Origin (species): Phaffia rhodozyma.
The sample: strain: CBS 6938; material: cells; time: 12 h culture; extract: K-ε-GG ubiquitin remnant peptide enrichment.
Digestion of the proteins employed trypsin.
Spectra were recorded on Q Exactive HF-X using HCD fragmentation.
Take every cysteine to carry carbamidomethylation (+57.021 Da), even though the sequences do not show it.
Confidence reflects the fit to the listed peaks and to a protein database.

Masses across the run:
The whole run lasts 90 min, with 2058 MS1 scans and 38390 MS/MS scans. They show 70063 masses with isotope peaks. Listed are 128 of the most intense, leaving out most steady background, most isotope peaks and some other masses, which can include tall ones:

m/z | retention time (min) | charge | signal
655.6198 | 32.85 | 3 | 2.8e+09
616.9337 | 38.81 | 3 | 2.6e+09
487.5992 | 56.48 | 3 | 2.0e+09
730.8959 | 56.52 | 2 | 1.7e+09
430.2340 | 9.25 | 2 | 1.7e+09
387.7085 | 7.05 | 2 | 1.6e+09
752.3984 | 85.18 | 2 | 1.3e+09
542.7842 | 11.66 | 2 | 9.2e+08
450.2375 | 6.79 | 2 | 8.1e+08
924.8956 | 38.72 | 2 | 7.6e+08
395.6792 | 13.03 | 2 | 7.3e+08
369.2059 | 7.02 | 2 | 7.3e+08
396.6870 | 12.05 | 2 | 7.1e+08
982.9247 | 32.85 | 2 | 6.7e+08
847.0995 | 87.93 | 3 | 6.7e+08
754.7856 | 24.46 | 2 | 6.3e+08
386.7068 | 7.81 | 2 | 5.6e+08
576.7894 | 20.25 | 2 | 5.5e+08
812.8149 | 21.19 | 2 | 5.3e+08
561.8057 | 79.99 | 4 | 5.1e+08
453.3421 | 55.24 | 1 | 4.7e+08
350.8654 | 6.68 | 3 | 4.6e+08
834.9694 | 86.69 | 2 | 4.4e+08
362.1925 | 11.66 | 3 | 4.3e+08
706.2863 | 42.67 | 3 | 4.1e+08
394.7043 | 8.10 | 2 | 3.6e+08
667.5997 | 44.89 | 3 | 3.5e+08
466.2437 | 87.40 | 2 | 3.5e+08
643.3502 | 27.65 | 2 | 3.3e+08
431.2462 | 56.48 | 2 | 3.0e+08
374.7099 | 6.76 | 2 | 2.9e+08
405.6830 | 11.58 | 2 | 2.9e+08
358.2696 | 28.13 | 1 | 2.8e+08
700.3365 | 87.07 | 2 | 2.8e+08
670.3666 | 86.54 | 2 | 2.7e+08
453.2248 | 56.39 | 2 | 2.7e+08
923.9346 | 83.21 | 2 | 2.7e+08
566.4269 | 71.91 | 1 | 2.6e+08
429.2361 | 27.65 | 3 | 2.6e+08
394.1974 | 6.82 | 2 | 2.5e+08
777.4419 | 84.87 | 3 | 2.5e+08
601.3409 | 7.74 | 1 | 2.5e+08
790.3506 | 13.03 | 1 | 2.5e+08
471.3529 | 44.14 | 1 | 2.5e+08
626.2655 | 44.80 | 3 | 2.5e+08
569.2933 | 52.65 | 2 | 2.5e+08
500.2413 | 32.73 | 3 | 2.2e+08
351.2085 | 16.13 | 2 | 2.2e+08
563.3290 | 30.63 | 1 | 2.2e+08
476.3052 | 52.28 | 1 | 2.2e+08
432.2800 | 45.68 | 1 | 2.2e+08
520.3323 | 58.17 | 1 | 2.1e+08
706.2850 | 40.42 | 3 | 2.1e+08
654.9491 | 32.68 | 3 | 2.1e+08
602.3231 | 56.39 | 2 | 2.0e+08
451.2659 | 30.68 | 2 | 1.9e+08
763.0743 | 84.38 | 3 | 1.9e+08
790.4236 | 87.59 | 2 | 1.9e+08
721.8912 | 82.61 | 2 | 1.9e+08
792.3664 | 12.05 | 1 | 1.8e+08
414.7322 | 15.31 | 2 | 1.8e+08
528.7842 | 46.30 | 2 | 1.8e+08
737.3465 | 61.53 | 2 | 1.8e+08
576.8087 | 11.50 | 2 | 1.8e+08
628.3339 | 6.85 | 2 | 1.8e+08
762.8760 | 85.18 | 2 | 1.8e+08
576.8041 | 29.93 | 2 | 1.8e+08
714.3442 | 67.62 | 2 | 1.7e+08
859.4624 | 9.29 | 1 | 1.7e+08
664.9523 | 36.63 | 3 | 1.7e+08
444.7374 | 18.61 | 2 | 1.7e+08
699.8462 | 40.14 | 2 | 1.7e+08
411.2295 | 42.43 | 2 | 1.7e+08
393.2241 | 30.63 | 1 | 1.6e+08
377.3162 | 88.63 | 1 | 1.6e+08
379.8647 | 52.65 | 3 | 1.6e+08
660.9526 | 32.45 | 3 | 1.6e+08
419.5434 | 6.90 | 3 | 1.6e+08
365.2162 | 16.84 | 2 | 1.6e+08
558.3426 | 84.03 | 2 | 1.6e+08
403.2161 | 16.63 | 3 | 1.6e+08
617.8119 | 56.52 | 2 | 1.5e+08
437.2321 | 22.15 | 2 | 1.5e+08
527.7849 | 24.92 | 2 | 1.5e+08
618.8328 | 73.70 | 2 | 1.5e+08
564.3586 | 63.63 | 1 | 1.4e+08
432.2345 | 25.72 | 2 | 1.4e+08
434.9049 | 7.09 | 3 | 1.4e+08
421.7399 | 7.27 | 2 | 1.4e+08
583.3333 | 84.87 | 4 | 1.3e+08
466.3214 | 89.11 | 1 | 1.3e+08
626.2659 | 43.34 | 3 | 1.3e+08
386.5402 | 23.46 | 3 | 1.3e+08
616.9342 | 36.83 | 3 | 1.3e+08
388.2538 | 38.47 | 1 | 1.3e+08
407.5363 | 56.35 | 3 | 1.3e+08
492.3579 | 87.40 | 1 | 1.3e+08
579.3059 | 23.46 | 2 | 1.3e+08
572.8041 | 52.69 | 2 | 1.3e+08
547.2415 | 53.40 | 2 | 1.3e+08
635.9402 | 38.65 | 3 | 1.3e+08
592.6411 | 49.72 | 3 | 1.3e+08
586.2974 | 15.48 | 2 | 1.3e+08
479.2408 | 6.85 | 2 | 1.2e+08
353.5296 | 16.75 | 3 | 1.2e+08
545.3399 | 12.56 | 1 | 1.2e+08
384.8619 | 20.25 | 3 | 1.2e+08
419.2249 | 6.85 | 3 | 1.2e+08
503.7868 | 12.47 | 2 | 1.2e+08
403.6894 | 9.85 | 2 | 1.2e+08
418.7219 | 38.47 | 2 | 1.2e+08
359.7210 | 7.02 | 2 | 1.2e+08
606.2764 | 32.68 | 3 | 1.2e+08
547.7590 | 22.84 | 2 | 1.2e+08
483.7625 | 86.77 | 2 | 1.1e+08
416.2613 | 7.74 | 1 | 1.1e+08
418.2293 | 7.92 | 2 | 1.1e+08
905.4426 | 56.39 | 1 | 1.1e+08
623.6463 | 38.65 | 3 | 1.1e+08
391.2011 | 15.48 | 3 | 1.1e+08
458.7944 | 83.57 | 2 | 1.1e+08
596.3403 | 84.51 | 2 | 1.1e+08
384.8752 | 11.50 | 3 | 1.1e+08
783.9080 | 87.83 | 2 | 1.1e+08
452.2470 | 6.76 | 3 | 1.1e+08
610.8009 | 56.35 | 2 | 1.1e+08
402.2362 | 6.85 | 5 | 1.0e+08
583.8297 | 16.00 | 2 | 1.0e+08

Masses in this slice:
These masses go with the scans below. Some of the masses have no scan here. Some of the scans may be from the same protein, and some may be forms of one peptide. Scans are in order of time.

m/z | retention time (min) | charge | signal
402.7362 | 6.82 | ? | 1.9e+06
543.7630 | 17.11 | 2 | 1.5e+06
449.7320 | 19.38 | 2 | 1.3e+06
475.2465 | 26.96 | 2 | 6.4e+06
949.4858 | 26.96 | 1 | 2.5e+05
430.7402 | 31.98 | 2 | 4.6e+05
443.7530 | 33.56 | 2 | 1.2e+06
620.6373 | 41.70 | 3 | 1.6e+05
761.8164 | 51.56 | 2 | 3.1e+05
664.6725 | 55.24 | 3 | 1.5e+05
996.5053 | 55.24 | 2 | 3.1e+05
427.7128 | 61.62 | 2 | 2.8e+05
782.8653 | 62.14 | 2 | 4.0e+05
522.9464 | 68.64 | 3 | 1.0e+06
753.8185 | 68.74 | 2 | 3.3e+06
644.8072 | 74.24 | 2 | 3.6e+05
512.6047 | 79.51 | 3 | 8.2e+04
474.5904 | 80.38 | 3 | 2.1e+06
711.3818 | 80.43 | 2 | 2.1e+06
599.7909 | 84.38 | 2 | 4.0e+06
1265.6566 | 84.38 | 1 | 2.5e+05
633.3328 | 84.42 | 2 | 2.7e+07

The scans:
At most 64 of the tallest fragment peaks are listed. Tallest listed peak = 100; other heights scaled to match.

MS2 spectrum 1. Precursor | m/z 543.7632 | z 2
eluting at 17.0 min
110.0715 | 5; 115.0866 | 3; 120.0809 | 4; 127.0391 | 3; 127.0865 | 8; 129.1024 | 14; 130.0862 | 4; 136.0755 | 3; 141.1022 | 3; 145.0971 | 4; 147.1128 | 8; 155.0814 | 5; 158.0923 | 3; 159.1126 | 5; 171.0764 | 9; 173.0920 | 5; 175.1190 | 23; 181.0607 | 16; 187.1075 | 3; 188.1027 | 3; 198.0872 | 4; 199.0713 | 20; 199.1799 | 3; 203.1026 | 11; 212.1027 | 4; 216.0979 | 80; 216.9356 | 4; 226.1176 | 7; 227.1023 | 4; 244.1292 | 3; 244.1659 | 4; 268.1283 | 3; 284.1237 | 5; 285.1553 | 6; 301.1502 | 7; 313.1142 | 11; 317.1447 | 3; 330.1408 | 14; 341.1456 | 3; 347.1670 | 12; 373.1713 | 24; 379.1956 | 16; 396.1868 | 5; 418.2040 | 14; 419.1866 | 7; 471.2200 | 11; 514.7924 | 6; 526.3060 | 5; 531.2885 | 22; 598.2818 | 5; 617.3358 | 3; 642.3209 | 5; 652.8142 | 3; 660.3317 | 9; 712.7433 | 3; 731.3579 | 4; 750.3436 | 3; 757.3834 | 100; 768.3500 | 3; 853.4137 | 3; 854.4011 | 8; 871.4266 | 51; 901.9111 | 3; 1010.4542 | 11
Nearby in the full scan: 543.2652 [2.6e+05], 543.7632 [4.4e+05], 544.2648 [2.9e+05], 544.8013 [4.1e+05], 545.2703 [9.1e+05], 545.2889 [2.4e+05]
ID: SQNPELAGDR (0.99)
From: Translation initiation factor 2, beta subunit (EIF-2beta) (A0A0F7SKF7, Phaffia rhodozyma)
Annotation: [(158.09, "y(1)-NH3"), (175.12, "y(1)"), (188.10, "a(2)"), (198.09, "b(2)-H2O"), (199.07, "b(2)-NH3"), (212.10, "int NP"), (216.10, "b(2)"), (227.10, "int PE"), (313.11, "b(3)-NH3"), (330.14, "b(3)"), (341.15, "int NPE"), (347.17, "y(3)"), (379.20, "y(7)^2+"), (418.20, "y(4)"), (531.29, "y(5)"), (642.32, "y(6)-H2O"), (660.33, "y(6)"), (757.38, "y(7)"), (853.41, "y(8)-H2O"), (854.40, "y(8)-NH3"), (871.43, "y(8)")]

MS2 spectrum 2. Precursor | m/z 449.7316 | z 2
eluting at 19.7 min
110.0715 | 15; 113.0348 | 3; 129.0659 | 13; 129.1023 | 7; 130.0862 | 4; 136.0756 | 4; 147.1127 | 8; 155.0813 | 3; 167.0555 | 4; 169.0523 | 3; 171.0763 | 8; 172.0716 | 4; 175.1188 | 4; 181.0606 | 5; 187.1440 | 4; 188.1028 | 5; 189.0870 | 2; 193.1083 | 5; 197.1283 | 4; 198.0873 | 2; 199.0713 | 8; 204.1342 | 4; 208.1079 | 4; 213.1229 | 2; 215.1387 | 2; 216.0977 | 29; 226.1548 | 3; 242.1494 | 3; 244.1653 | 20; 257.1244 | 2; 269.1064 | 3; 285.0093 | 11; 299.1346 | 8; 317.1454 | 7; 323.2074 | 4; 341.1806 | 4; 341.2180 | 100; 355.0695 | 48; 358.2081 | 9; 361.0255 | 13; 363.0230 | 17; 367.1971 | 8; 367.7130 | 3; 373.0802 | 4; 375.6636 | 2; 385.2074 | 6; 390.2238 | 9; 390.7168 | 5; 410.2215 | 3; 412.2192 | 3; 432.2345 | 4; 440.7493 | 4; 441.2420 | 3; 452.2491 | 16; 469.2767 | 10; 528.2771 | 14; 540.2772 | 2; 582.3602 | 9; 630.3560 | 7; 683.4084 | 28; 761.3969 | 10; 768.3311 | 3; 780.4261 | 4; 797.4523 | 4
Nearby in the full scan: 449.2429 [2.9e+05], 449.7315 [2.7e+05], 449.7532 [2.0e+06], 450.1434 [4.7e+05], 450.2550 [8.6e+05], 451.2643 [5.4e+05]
ID: HMENVLR (0.85)
From: Translation initiation factor 2, beta subunit (EIF-2beta) (A0A0F7SKF7, Phaffia rhodozyma)
Annotation: [(110.07, "immonium H"), (175.12, "y(1)"), (269.11, "b(2)"), (630.36, "y(5)"), (761.40, "y(6)")]
Probable co-eluting peptide: TNTIQPPK (2+, m/z 449.75): y(1) 147.11, b(2) 216.10, y(2) 244.17, b(3) 317.15, y(3) 341.22, y(4) 469.28, y(5) 582.36, y(6) 683.41, y(7) 797.45

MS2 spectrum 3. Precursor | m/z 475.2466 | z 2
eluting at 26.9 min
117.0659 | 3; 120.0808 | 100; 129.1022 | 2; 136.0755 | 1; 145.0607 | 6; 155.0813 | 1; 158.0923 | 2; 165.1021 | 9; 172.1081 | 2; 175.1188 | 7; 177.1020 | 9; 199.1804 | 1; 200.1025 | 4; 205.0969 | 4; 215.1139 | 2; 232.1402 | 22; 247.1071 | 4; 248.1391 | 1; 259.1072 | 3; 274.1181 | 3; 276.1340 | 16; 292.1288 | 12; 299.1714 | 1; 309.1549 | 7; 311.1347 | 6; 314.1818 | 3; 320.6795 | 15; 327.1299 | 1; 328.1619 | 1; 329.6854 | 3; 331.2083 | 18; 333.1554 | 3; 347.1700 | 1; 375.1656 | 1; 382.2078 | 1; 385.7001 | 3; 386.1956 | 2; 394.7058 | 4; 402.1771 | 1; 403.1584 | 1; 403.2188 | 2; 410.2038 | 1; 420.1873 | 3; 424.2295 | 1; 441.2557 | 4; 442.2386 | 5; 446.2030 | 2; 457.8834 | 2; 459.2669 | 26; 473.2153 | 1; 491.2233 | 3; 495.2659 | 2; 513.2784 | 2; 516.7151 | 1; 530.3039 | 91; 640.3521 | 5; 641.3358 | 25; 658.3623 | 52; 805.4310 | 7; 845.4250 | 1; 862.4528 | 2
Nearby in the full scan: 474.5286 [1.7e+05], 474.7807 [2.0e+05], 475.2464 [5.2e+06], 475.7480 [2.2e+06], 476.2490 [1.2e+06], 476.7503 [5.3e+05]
ID: SGFQAQVGR (0.99)
From: Translation initiation factor 2, beta subunit (EIF-2beta) (A0A0F7SKF7, Phaffia rhodozyma)
Annotation: [(117.07, "a(2)"), (120.08, "immonium F"), (145.06, "b(2)"), (158.09, "y(1)-NH3"), (172.11, "int QA-CO"), (175.12, "y(1)"), (177.10, "int GF-CO"), (200.10, "int QA"), (205.10, "int GF"), (215.11, "y(2)-NH3"), (232.14, "y(2)"), (248.14, "int FQ-CO"), (274.12, "b(3)-H2O"), (276.13, "int FQ"), (292.13, "b(3)"), (299.17, "int AQV"), (314.18, "y(3)-NH3"), (328.16, "int QAQ"), (329.69, "y(6)^2+"), (331.21, "y(3)"), (333.16, "int GFQ"), (347.17, "int FQA"), (394.71, "y(7)-NH3^2+"), (402.18, "b(4)-H2O"), (403.16, "b(4)-NH3"), (403.22, "y(7)^2+"), (420.19, "b(4)"), (441.26, "y(4)-H2O"), (442.24, "y(4)-NH3"), (459.27, "y(4)"), (473.22, "b(5)-H2O"), (491.22, "b(5)"), (513.28, "y(5)-NH3"), (530.30, "y(5)"), (641.34, "y(6)-NH3"), (658.36, "y(6)"), (805.43, "y(7)"), (845.43, "y(8)-NH3"), (862.45, "y(8)")]

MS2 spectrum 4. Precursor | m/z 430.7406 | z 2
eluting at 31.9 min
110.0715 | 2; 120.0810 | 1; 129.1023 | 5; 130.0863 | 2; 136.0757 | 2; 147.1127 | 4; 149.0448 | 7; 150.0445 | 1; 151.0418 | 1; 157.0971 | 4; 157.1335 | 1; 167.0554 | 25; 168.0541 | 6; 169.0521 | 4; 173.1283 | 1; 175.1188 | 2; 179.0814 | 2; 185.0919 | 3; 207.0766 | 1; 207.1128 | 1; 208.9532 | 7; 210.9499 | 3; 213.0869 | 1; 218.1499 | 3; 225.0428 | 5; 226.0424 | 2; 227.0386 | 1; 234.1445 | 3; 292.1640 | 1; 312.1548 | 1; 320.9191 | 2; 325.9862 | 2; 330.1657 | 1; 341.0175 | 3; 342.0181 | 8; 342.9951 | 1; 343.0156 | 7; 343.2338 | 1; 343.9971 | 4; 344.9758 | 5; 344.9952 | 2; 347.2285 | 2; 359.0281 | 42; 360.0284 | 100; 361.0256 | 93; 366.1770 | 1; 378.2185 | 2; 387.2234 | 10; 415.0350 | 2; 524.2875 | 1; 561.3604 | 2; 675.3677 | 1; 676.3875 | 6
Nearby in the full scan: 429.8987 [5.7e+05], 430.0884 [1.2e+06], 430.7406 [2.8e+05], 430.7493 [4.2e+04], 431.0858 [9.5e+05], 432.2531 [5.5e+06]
ID: SPDTLLSK (0.90)
From: Translation initiation factor 2, beta subunit (EIF-2beta) (A0A0F7SKF7, Phaffia rhodozyma)
Annotation: [(129.10, "y(1)-H2O"), (130.09, "y(1)-NH3"), (147.11, "y(1)"), (157.10, "a(2)"), (185.09, "b(2)"), (234.14, "y(2)"), (347.23, "y(3)"), (378.22, "y(7)-H2O^2+"), (387.22, "y(7)^2+"), (561.36, "y(5)"), (676.39, "y(6)")]

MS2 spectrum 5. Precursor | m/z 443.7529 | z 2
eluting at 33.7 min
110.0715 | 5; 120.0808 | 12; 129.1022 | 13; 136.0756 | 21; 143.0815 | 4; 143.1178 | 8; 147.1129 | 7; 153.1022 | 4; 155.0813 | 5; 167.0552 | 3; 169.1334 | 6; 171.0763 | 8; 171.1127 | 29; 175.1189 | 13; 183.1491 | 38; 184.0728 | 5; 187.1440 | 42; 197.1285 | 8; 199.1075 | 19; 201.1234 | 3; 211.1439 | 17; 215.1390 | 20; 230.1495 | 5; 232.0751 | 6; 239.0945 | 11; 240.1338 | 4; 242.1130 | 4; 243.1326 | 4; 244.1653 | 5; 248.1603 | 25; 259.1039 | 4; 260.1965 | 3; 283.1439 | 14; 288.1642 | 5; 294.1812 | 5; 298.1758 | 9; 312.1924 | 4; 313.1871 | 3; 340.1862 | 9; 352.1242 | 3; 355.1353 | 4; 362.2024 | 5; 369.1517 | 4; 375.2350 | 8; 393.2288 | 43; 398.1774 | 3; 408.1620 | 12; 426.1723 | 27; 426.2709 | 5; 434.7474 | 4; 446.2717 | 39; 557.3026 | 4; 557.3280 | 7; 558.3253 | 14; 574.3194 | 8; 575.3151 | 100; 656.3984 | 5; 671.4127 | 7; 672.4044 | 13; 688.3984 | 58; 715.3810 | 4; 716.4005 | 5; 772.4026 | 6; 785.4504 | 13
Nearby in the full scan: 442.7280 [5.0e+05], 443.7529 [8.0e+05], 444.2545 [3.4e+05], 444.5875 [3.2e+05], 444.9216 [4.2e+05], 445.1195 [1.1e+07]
ID: TPIEASIR (0.99)
From: Acetylglutamate kinase arg6 (A0A0F7SRB3, Phaffia rhodozyma)
Annotation: [(171.11, "a(2)"), (175.12, "y(1)"), (183.15, "int PI-CO"), (199.11, "b(2)"), (201.12, "int SI"), (211.14, "int PI"), (215.14, "int IE-CO"), (243.13, "int IE"), (288.16, "y(5)^2+"), (294.18, "b(3)-H2O"), (312.19, "b(3)"), (340.19, "int PIE"), (375.24, "y(3)"), (393.23, "y(7)^2+"), (434.75, "parent-H2O^2+"), (446.27, "y(4)"), (557.30, "y(5)-H2O"), (575.32, "y(5)"), (688.40, "y(6)"), (785.45, "y(7)")]

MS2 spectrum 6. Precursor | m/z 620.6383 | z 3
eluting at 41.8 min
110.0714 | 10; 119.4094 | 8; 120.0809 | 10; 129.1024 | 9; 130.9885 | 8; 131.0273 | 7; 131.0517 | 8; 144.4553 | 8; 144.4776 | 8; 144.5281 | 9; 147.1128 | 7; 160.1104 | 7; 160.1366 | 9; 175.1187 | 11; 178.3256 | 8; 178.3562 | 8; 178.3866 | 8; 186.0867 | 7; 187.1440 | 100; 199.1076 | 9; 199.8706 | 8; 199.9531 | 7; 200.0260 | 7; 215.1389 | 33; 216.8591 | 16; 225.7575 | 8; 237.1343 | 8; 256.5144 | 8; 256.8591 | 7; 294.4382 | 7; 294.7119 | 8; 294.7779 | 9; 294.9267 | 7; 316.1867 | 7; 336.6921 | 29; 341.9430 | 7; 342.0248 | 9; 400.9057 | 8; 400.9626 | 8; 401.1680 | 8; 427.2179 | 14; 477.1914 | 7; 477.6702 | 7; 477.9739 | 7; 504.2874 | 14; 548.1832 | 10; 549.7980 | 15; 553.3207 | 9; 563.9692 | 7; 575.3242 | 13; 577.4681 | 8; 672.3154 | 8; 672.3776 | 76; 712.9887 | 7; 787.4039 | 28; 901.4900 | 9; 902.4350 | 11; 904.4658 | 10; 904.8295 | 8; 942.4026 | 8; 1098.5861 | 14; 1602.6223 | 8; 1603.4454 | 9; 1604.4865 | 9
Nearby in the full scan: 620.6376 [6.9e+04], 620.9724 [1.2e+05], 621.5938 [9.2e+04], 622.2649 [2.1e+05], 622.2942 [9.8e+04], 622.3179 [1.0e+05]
ID: TLTSDEDPTIDPASK(+114.04)R (0.99)
From: Holocytochrome c-type synthase (A0A0F7SRS2, Phaffia rhodozyma)
Annotation: [(175.12, "y(1)"), (187.14, "a(2)"), (199.11, "int PT"), (215.14, "b(2)"), (316.19, "b(3)"), (336.69, "y(5)^2+"), (427.22, "int DPTI"), (504.29, "y(3)"), (549.80, "y(9)^2+"), (575.32, "y(4)"), (672.38, "y(5)"), (787.40, "y(6)"), (942.40, "b(9)-H2O"), (1098.59, "y(9)")]

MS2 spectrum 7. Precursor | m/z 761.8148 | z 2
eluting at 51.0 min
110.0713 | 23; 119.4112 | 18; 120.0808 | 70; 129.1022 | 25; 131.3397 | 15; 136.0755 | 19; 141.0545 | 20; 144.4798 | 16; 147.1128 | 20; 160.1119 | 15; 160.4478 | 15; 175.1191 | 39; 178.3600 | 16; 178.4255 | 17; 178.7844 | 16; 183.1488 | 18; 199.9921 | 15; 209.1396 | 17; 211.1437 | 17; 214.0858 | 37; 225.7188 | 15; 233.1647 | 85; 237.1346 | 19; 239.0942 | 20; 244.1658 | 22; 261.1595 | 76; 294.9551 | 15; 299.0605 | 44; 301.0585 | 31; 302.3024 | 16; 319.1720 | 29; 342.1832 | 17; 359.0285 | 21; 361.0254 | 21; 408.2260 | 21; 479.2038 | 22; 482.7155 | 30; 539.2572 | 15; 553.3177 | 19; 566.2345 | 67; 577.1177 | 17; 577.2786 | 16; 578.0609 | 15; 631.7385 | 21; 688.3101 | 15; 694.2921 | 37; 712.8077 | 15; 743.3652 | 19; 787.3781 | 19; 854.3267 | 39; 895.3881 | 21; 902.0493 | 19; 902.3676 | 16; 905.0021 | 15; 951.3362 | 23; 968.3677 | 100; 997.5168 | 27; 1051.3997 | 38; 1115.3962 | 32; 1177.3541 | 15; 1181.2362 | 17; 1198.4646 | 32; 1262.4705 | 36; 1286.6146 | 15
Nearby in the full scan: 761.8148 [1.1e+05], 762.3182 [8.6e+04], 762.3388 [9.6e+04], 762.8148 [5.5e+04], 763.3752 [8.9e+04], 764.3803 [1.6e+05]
ID: IFFM(+15.99)NCQSCGSR (0.99)
From: Translation initiation factor 2, beta subunit (EIF-2beta) (A0A0F7SKF7, Phaffia rhodozyma)
Annotation: [(120.08, "immonium F"), (175.12, "y(1)"), (233.16, "a(2)"), (261.16, "b(2)"), (319.17, "y(3)"), (408.23, "b(3)"), (479.20, "y(4)"), (566.23, "y(5)"), (631.74, "y(10)^2+"), (694.29, "y(6)"), (854.33, "y(7)"), (951.34, "y(8)-NH3"), (968.37, "y(8)"), (1051.40, "y(9)-CH4SO"), (1115.40, "y(9)"), (1198.46, "y(10)-CH4SO"), (1262.47, "y(10)")]

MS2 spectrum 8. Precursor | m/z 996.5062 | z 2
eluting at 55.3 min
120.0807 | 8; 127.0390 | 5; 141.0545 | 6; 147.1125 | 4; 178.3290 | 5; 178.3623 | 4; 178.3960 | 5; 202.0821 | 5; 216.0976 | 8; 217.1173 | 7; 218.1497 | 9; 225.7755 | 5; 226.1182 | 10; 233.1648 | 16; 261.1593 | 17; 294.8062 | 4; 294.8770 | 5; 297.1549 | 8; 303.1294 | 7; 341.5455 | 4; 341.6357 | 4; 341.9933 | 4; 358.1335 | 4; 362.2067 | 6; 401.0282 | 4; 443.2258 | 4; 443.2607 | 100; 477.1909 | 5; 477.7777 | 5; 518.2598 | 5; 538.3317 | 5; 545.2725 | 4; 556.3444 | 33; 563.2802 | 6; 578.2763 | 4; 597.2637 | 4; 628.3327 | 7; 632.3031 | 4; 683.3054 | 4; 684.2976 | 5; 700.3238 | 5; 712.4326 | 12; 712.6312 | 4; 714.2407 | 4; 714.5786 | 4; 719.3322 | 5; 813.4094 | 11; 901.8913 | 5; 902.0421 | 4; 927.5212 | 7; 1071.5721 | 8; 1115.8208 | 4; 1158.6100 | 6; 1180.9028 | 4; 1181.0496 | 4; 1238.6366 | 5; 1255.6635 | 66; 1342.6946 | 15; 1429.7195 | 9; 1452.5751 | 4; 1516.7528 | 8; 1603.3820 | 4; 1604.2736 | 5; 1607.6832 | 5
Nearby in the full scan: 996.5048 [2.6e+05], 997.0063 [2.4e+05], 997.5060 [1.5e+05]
ID: IFTNSSSPSGSSQGVLPQAK (0.99)
From: Acetylglutamate kinase arg6 (A0A0F7SRB3, Phaffia rhodozyma)
Annotation: [(120.08, "immonium F"), (147.11, "y(1)"), (202.08, "int NS"), (216.10, "int TN"), (218.15, "y(2)"), (226.12, "int PQ"), (233.16, "a(2)"), (261.16, "b(2)"), (297.15, "int PQA"), (303.13, "int TNS"), (362.21, "b(3)"), (443.26, "y(4)"), (545.27, "b(5)-H2O"), (556.34, "y(5)"), (563.28, "b(5)"), (628.33, "y(13)^2+"), (632.30, "b(6)-H2O"), (712.43, "y(7)"), (719.33, "b(7)-H2O"), (927.52, "y(9)"), (1071.57, "y(11)"), (1158.61, "y(12)"), (1238.64, "y(13)-NH3"), (1255.66, "y(13)"), (1342.69, "y(14)"), (1429.72, "y(15)"), (1516.75, "y(16)")]

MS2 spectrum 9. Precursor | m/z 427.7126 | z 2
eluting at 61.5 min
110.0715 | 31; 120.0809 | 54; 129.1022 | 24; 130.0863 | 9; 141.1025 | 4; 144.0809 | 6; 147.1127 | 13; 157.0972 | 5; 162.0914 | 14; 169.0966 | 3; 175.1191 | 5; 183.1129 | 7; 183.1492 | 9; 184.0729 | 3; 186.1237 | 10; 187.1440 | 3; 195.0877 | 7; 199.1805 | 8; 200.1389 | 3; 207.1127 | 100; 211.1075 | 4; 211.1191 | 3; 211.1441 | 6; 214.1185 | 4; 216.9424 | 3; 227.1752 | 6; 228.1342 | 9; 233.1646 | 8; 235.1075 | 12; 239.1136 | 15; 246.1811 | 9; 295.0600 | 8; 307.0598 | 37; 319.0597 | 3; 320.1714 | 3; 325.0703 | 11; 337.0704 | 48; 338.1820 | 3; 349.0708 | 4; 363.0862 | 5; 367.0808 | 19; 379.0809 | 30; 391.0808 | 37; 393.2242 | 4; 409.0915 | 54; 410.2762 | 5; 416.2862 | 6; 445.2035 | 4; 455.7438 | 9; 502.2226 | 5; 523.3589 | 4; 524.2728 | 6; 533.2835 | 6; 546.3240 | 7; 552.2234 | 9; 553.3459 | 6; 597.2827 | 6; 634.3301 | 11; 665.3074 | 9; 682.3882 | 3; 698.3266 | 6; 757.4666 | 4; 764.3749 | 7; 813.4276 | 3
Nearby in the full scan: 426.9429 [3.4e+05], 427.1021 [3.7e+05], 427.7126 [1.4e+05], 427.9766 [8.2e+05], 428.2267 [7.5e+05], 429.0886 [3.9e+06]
ID: no peptide assigned

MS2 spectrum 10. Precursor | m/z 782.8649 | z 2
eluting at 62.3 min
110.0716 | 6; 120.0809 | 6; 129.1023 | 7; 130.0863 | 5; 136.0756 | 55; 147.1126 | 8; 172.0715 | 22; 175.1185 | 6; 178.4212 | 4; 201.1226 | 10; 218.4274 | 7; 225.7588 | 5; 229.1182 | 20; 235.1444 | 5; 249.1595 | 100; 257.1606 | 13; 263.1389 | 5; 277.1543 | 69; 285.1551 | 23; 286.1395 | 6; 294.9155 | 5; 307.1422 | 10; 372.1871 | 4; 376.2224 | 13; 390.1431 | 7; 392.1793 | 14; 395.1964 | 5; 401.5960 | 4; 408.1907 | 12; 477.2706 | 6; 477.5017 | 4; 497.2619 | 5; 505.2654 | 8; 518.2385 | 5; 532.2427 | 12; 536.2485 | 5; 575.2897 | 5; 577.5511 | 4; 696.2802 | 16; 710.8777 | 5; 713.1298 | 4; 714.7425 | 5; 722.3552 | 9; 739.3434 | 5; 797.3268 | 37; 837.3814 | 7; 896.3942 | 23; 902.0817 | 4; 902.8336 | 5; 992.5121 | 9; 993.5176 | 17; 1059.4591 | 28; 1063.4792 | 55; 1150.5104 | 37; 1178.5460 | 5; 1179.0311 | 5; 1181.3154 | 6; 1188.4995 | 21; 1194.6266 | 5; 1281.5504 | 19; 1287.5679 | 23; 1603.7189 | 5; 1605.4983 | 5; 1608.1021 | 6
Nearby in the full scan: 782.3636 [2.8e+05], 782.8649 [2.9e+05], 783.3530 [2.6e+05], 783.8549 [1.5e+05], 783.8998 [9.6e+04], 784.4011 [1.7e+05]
ID: YIVEYVTCQTCK picked at isotope +1 (0.99)
From: Translation initiation factor 2, beta subunit (EIF-2beta) (A0A0F7SKF7, Phaffia rhodozyma)
Annotation: [(129.10, "y(1)-H2O"), (130.09, "y(1)-NH3"), (136.08, "immonium Y"), (147.11, "y(1)"), (201.12, "int VT"), (229.12, "int VE"), (235.14, "int YV-CO"), (249.16, "a(2)"), (263.14, "int YV"), (277.15, "b(2)"), (307.14, "y(2)"), (376.22, "b(3)"), (390.14, "int TCQ"), (392.18, "int VEY"), (408.19, "y(3)"), (477.27, "a(4)"), (505.27, "b(4)"), (518.24, "y(4)-H2O"), (536.25, "y(4)"), (696.28, "y(5)"), (797.33, "y(6)"), (896.39, "y(7)"), (1059.46, "y(8)"), (1188.50, "y(9)"), (1287.57, "y(10)")]

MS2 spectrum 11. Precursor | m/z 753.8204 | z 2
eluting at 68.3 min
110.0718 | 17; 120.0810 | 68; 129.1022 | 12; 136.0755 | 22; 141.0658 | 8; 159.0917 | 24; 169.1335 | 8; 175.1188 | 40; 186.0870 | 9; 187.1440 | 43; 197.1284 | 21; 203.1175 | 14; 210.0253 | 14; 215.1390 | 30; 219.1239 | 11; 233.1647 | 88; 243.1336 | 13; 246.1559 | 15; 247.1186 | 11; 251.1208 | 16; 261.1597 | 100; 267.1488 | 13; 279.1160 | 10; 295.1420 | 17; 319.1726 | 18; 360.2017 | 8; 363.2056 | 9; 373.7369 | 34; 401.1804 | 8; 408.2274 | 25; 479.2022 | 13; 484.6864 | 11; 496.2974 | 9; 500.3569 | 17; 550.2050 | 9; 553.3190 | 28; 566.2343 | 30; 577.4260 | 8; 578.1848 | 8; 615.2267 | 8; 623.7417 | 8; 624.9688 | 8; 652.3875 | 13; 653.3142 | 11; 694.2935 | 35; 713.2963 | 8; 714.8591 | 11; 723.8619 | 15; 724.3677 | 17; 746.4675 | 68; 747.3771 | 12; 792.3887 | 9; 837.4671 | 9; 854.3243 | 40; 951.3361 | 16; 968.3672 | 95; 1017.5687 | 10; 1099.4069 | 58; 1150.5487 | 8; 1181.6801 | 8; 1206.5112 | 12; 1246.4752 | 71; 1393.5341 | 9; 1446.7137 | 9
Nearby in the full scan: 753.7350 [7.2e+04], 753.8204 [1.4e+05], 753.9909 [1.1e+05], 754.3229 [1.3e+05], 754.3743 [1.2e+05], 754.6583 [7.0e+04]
Relative to scan 7, this peptide measures about 15.99 Da lighter. Shared peaks include that scan's b(3), y(1), y(3), y(4), y(5), y(6), y(7) and y(8). Shifted by that mass, divided by the ion's charge: scan 7's y(9) to 1099.41, y(10) to 1246.48, y(10)^2+ to 623.74.
ID: IFFMNCQSCGSR (0.99)
From: Translation initiation factor 2, beta subunit (EIF-2beta) (A0A0F7SKF7, Phaffia rhodozyma)
Annotation: [(120.08, "immonium F"), (175.12, "y(1)"), (233.16, "a(2)"), (251.12, "int FM-CO"), (261.16, "b(2)"), (267.15, "int FF-CO"), (279.12, "int FM"), (295.14, "int FF"), (319.17, "y(3)"), (408.23, "b(3)"), (479.20, "y(4)"), (484.69, "y(8)^2+"), (550.21, "y(9)^2+"), (566.23, "y(5)"), (615.23, "y(10)-NH3^2+"), (623.74, "y(10)^2+"), (653.31, "b(5)"), (694.29, "y(6)"), (854.32, "y(7)"), (951.34, "y(8)-NH3"), (968.37, "y(8)"), (1099.41, "y(9)"), (1246.48, "y(10)"), (1393.53, "y(11)")]

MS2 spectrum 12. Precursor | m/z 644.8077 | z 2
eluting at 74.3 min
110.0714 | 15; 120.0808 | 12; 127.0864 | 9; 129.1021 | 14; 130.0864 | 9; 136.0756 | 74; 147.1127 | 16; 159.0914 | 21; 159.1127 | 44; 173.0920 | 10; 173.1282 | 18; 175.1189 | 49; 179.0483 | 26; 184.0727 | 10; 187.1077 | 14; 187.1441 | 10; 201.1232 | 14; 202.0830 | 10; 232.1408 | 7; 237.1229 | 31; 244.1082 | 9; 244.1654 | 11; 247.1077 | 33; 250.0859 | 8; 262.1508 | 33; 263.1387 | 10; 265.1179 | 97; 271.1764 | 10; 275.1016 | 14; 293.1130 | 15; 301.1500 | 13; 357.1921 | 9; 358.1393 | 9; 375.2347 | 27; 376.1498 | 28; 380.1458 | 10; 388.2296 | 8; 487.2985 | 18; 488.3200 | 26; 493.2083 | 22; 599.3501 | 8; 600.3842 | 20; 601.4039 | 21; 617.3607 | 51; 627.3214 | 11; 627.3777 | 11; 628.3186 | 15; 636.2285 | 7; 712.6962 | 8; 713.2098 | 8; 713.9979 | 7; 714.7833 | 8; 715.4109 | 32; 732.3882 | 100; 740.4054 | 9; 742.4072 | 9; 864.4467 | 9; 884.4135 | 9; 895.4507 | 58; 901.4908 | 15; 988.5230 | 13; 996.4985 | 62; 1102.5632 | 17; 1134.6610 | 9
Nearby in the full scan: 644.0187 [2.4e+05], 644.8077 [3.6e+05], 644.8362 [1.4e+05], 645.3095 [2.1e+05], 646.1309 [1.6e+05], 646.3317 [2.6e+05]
ID: EYTYDELLSR (0.99)
From: Translation initiation factor 2, beta subunit (EIF-2beta) (A0A0F7SKF7, Phaffia rhodozyma)
Annotation: [(136.08, "immonium Y"), (173.13, "int LS-CO"), (175.12, "y(1)"), (201.12, "int LS"), (262.15, "y(2)"), (265.12, "a(2)"), (275.10, "b(2)-H2O"), (293.11, "b(2)"), (375.23, "y(3)"), (376.15, "b(3)-H2O"), (380.15, "int TYD"), (488.32, "y(4)"), (599.35, "y(5)-H2O"), (617.36, "y(5)"), (732.39, "y(6)"), (895.45, "y(7)"), (996.50, "y(8)")]
Probable co-eluting peptide: SVNSWDIVVNR (2+, m/z 644.84): b(2) 187.11, b(3) 301.15, y(3) 388.23, y(4) 487.30, y(5) 600.38, y(6) 715.41, y(7) 901.49, y(8) 988.52, y(9) 1102.56

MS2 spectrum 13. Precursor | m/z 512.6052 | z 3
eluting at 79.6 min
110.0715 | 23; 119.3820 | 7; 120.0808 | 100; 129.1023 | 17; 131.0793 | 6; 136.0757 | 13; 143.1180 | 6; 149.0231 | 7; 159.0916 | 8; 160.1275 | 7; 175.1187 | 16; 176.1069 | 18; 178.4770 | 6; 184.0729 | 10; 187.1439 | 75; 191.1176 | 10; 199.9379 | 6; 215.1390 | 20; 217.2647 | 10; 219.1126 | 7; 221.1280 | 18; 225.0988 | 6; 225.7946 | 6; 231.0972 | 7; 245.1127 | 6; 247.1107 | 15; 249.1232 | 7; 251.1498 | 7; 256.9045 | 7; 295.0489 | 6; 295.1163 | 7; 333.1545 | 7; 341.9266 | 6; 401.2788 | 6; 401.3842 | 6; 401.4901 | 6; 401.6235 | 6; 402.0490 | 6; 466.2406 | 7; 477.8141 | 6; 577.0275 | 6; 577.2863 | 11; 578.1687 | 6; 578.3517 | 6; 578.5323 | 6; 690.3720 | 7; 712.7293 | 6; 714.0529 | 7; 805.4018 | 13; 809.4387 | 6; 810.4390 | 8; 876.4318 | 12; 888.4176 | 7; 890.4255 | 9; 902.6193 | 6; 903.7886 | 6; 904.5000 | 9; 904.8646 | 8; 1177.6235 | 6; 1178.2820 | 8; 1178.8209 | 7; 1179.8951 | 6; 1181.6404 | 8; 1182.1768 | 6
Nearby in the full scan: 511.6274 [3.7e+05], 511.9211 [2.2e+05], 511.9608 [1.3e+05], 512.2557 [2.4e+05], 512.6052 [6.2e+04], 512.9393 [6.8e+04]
ID: TIFANLADICK(+114.04)R (0.90)
From: Translation initiation factor 2, beta subunit (EIF-2beta) (A0A0F7SKF7, Phaffia rhodozyma)
Annotation: [(120.08, "immonium F"), (175.12, "y(1)"), (187.14, "a(2)"), (215.14, "b(2)"), (333.15, "int FAN"), (577.29, "y(3)"), (690.37, "y(4)"), (805.40, "y(5)"), (876.43, "y(6)")]

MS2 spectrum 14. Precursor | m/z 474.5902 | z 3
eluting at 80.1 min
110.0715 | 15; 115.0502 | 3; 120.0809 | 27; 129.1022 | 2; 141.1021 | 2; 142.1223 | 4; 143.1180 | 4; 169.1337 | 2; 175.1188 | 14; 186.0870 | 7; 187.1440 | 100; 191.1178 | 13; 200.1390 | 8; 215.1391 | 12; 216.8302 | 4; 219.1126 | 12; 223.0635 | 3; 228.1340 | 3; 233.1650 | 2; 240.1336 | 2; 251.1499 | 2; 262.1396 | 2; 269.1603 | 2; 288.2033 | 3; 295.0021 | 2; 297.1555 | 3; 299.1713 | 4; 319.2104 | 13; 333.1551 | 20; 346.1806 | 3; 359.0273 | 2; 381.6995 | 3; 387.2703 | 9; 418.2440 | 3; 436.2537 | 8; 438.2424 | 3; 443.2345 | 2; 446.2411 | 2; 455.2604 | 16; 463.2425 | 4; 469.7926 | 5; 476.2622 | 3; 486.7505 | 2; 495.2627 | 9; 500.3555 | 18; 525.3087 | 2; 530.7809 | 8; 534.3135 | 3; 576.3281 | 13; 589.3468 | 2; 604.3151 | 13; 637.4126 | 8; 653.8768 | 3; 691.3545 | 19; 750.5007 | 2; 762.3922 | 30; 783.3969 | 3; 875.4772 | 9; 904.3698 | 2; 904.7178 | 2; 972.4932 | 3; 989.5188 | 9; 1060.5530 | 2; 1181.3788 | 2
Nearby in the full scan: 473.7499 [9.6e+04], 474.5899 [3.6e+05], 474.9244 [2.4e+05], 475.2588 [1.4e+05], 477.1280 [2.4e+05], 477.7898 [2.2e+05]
Relative to scan 13, this peptide measures about 114.04 Da lighter. Shared peaks include scan 13's b(2) and y(1). Shifted by that mass: that scan's y(3) to 463.24, y(4) to 576.33, y(5) to 691.35, y(6) to 762.39.
ID: TIFANLADICKR (0.99)
From: Translation initiation factor 2, beta subunit (EIF-2beta) (A0A0F7SKF7, Phaffia rhodozyma)
Annotation: [(120.08, "immonium F"), (175.12, "y(1)"), (186.09, "int AN"), (187.14, "a(2)"), (191.12, "int FA-CO"), (200.14, "int NL-CO"), (215.14, "b(2)"), (219.11, "int FA"), (228.13, "int NL"), (299.17, "int ANL"), (333.16, "int FAN"), (346.18, "y(5)^2+"), (381.70, "y(6)^2+"), (438.24, "y(7)^2+"), (446.24, "int IFAN"), (463.24, "y(3)"), (486.75, "y(8)-NH3^2+"), (495.26, "y(8)^2+"), (530.78, "y(9)^2+"), (576.33, "y(4)"), (604.32, "y(10)^2+"), (691.35, "y(5)"), (762.39, "y(6)"), (875.48, "y(7)"), (972.49, "y(8)-NH3"), (989.52, "y(8)"), (1060.55, "y(9)")]

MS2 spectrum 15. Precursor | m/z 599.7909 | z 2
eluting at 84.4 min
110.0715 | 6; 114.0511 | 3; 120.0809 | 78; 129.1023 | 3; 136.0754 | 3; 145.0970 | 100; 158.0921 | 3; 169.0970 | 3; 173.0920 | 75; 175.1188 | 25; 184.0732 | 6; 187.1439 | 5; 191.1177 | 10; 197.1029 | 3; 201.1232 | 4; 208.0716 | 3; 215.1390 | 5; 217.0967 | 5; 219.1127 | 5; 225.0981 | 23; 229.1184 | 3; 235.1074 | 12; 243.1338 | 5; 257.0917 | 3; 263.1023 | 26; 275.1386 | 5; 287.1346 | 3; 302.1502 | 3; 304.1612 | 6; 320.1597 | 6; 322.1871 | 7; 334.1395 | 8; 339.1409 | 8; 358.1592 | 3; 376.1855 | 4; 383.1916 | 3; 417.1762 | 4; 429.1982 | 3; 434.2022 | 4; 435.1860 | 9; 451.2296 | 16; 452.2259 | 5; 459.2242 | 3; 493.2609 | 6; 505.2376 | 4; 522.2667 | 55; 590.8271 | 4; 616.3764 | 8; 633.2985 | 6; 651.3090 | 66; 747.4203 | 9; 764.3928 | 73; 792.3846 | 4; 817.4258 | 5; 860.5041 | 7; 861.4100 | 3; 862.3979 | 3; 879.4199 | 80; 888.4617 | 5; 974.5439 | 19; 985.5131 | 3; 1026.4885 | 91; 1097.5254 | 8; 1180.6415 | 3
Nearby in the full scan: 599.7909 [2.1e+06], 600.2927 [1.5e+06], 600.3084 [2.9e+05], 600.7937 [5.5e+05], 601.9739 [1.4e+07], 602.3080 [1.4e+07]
ID: TAFDLEAFER (0.99)
From: Translation initiation factor 2, beta subunit (EIF-2beta) (A0A0F7SKF7, Phaffia rhodozyma)
Annotation: [(120.08, "immonium F"), (145.10, "a(2)"), (158.09, "y(1)-NH3"), (173.09, "b(2)"), (175.12, "y(1)"), (191.12, "int AF-CO"), (201.12, "int DL-CO"), (215.14, "int LE-CO"), (219.11, "int AF"), (229.12, "int DL"), (235.11, "int FD-CO"), (243.13, "int LE"), (263.10, "int FD"), (287.13, "y(2)-NH3"), (302.15, "b(3)-H2O"), (304.16, "y(2)"), (320.16, "b(3)"), (334.14, "int AFD"), (358.16, "int DLE"), (376.19, "int FDL"), (417.18, "b(4)-H2O"), (429.20, "int DLEA"), (434.20, "y(3)-NH3"), (435.19, "b(4)"), (451.23, "y(3)"), (505.24, "y(4)-NH3"), (522.27, "y(4)"), (633.30, "y(5)-H2O"), (651.31, "y(5)"), (764.39, "y(6)"), (861.41, "y(7)-H2O"), (862.40, "y(7)-NH3"), (879.42, "y(7)"), (1026.49, "y(8)"), (1097.53, "y(9)")]

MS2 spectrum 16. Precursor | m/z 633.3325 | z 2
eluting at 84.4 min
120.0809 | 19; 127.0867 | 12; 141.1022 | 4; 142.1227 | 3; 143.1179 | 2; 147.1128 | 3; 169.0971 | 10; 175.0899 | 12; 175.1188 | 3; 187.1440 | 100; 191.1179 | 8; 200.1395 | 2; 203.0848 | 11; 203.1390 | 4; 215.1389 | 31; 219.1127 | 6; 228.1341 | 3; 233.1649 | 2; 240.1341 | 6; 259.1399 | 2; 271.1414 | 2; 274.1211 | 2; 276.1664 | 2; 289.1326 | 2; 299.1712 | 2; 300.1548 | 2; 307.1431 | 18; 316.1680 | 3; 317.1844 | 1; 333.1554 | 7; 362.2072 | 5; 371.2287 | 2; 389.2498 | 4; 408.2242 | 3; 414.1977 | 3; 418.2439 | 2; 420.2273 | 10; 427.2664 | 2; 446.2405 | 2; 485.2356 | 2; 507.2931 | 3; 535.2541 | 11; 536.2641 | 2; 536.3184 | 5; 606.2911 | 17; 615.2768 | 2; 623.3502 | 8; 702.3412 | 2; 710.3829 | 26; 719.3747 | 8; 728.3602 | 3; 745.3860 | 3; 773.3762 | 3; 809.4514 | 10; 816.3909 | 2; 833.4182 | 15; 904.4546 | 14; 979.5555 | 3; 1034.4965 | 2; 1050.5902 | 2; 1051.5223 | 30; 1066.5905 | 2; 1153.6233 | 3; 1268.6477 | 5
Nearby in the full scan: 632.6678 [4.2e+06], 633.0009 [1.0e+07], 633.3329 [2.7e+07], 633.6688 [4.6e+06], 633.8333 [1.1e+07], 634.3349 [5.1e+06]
Compared with scan 14, the neutral mass is about 156.10 Da lighter. The peaks in common include scan 14's b(2). Shifted by that mass: scan 14's y(3) to 307.14 (y(2) here), y(4) to 420.23 (y(3) here), y(5) to 535.25 (y(4) here), y(6) to 606.29 (y(5) here), y(7) to 719.37 (y(6) here).
ID: TIFANLADICK (0.99)
From: Translation initiation factor 2, beta subunit (EIF-2beta) (A0A0F7SKF7, Phaffia rhodozyma)
Annotation: [(120.08, "immonium F"), (147.11, "y(1)"), (187.14, "a(2)"), (191.12, "int FA-CO"), (200.14, "int NL-CO"), (215.14, "b(2)"), (219.11, "int FA"), (228.13, "int NL"), (274.12, "int IC"), (289.13, "y(2)-H2O"), (299.17, "int ANL"), (300.15, "int LAD"), (307.14, "y(2)"), (333.16, "int FAN"), (362.21, "b(3)"), (414.20, "int NLAD"), (420.23, "y(3)"), (446.24, "int IFAN"), (535.25, "y(4)"), (606.29, "y(5)"), (719.37, "y(6)"), (816.39, "y(7)-NH3"), (833.42, "y(7)"), (904.45, "y(8)"), (1034.50, "y(9)-NH3"), (1051.52, "y(9)")]

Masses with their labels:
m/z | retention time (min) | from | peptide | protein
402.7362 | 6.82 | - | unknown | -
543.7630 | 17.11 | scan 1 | SQNPELAGDR | Translation initiation factor 2, beta subunit (EIF-2beta) (A0A0F7SKF7)
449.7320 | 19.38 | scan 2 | HMENVLR | Translation initiation factor 2, beta subunit (EIF-2beta) (A0A0F7SKF7)
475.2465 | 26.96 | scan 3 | SGFQAQVGR | Translation initiation factor 2, beta subunit (EIF-2beta) (A0A0F7SKF7)
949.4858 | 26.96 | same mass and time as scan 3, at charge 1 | SGFQAQVGR | Translation initiation factor 2, beta subunit (EIF-2beta) (A0A0F7SKF7)
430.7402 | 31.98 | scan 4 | SPDTLLSK | Translation initiation factor 2, beta subunit (EIF-2beta) (A0A0F7SKF7)
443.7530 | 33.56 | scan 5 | TPIEASIR | Acetylglutamate kinase arg6 (A0A0F7SRB3)
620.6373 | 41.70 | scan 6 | TLTSDEDPTIDPASK(+114.04)R | Holocytochrome c-type synthase (A0A0F7SRS2)
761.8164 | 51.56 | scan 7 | IFFM(+15.99)NCQSCGSR | Translation initiation factor 2, beta subunit (EIF-2beta) (A0A0F7SKF7)
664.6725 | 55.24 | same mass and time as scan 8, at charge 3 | IFTNSSSPSGSSQGVLPQAK | Acetylglutamate kinase arg6 (A0A0F7SRB3)
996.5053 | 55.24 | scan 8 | IFTNSSSPSGSSQGVLPQAK | Acetylglutamate kinase arg6 (A0A0F7SRB3)
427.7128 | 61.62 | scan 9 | unknown | -
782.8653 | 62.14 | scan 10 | YIVEYVTCQTCK picked at isotope +1 | Translation initiation factor 2, beta subunit (EIF-2beta) (A0A0F7SKF7)
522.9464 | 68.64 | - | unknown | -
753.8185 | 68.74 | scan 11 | IFFMNCQSCGSR | Translation initiation factor 2, beta subunit (EIF-2beta) (A0A0F7SKF7)
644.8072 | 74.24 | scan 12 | EYTYDELLSR | Translation initiation factor 2, beta subunit (EIF-2beta) (A0A0F7SKF7)
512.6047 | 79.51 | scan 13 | TIFANLADICK(+114.04)R | Translation initiation factor 2, beta subunit (EIF-2beta) (A0A0F7SKF7)
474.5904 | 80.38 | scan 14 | TIFANLADICKR | Translation initiation factor 2, beta subunit (EIF-2beta) (A0A0F7SKF7)
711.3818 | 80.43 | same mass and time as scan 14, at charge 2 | TIFANLADICKR | Translation initiation factor 2, beta subunit (EIF-2beta) (A0A0F7SKF7)
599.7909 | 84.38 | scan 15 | TAFDLEAFER | Translation initiation factor 2, beta subunit (EIF-2beta) (A0A0F7SKF7)
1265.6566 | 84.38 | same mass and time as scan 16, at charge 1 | TIFANLADICK | Translation initiation factor 2, beta subunit (EIF-2beta) (A0A0F7SKF7)
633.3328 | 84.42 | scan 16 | TIFANLADICK | Translation initiation factor 2, beta subunit (EIF-2beta) (A0A0F7SKF7)

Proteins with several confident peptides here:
- Scans 1, 2, 3, 4, 7, 10, 11, 12, 13, 14, 15 and 16: 10 peptides of Translation initiation factor 2, beta subunit (EIF-2beta) (A0A0F7SKF7, Phaffia rhodozyma). These scans cover residues 116-125, 185-194, 201-210, 228-239, 277-283, 285-304, 308-319 and 327-335 of its 343 residues.
- Scans 5 and 8: 2 peptides of Acetylglutamate kinase arg6 (A0A0F7SRB3, Phaffia rhodozyma). These scans cover residues 105-124 and 246-253 of its 911 residues.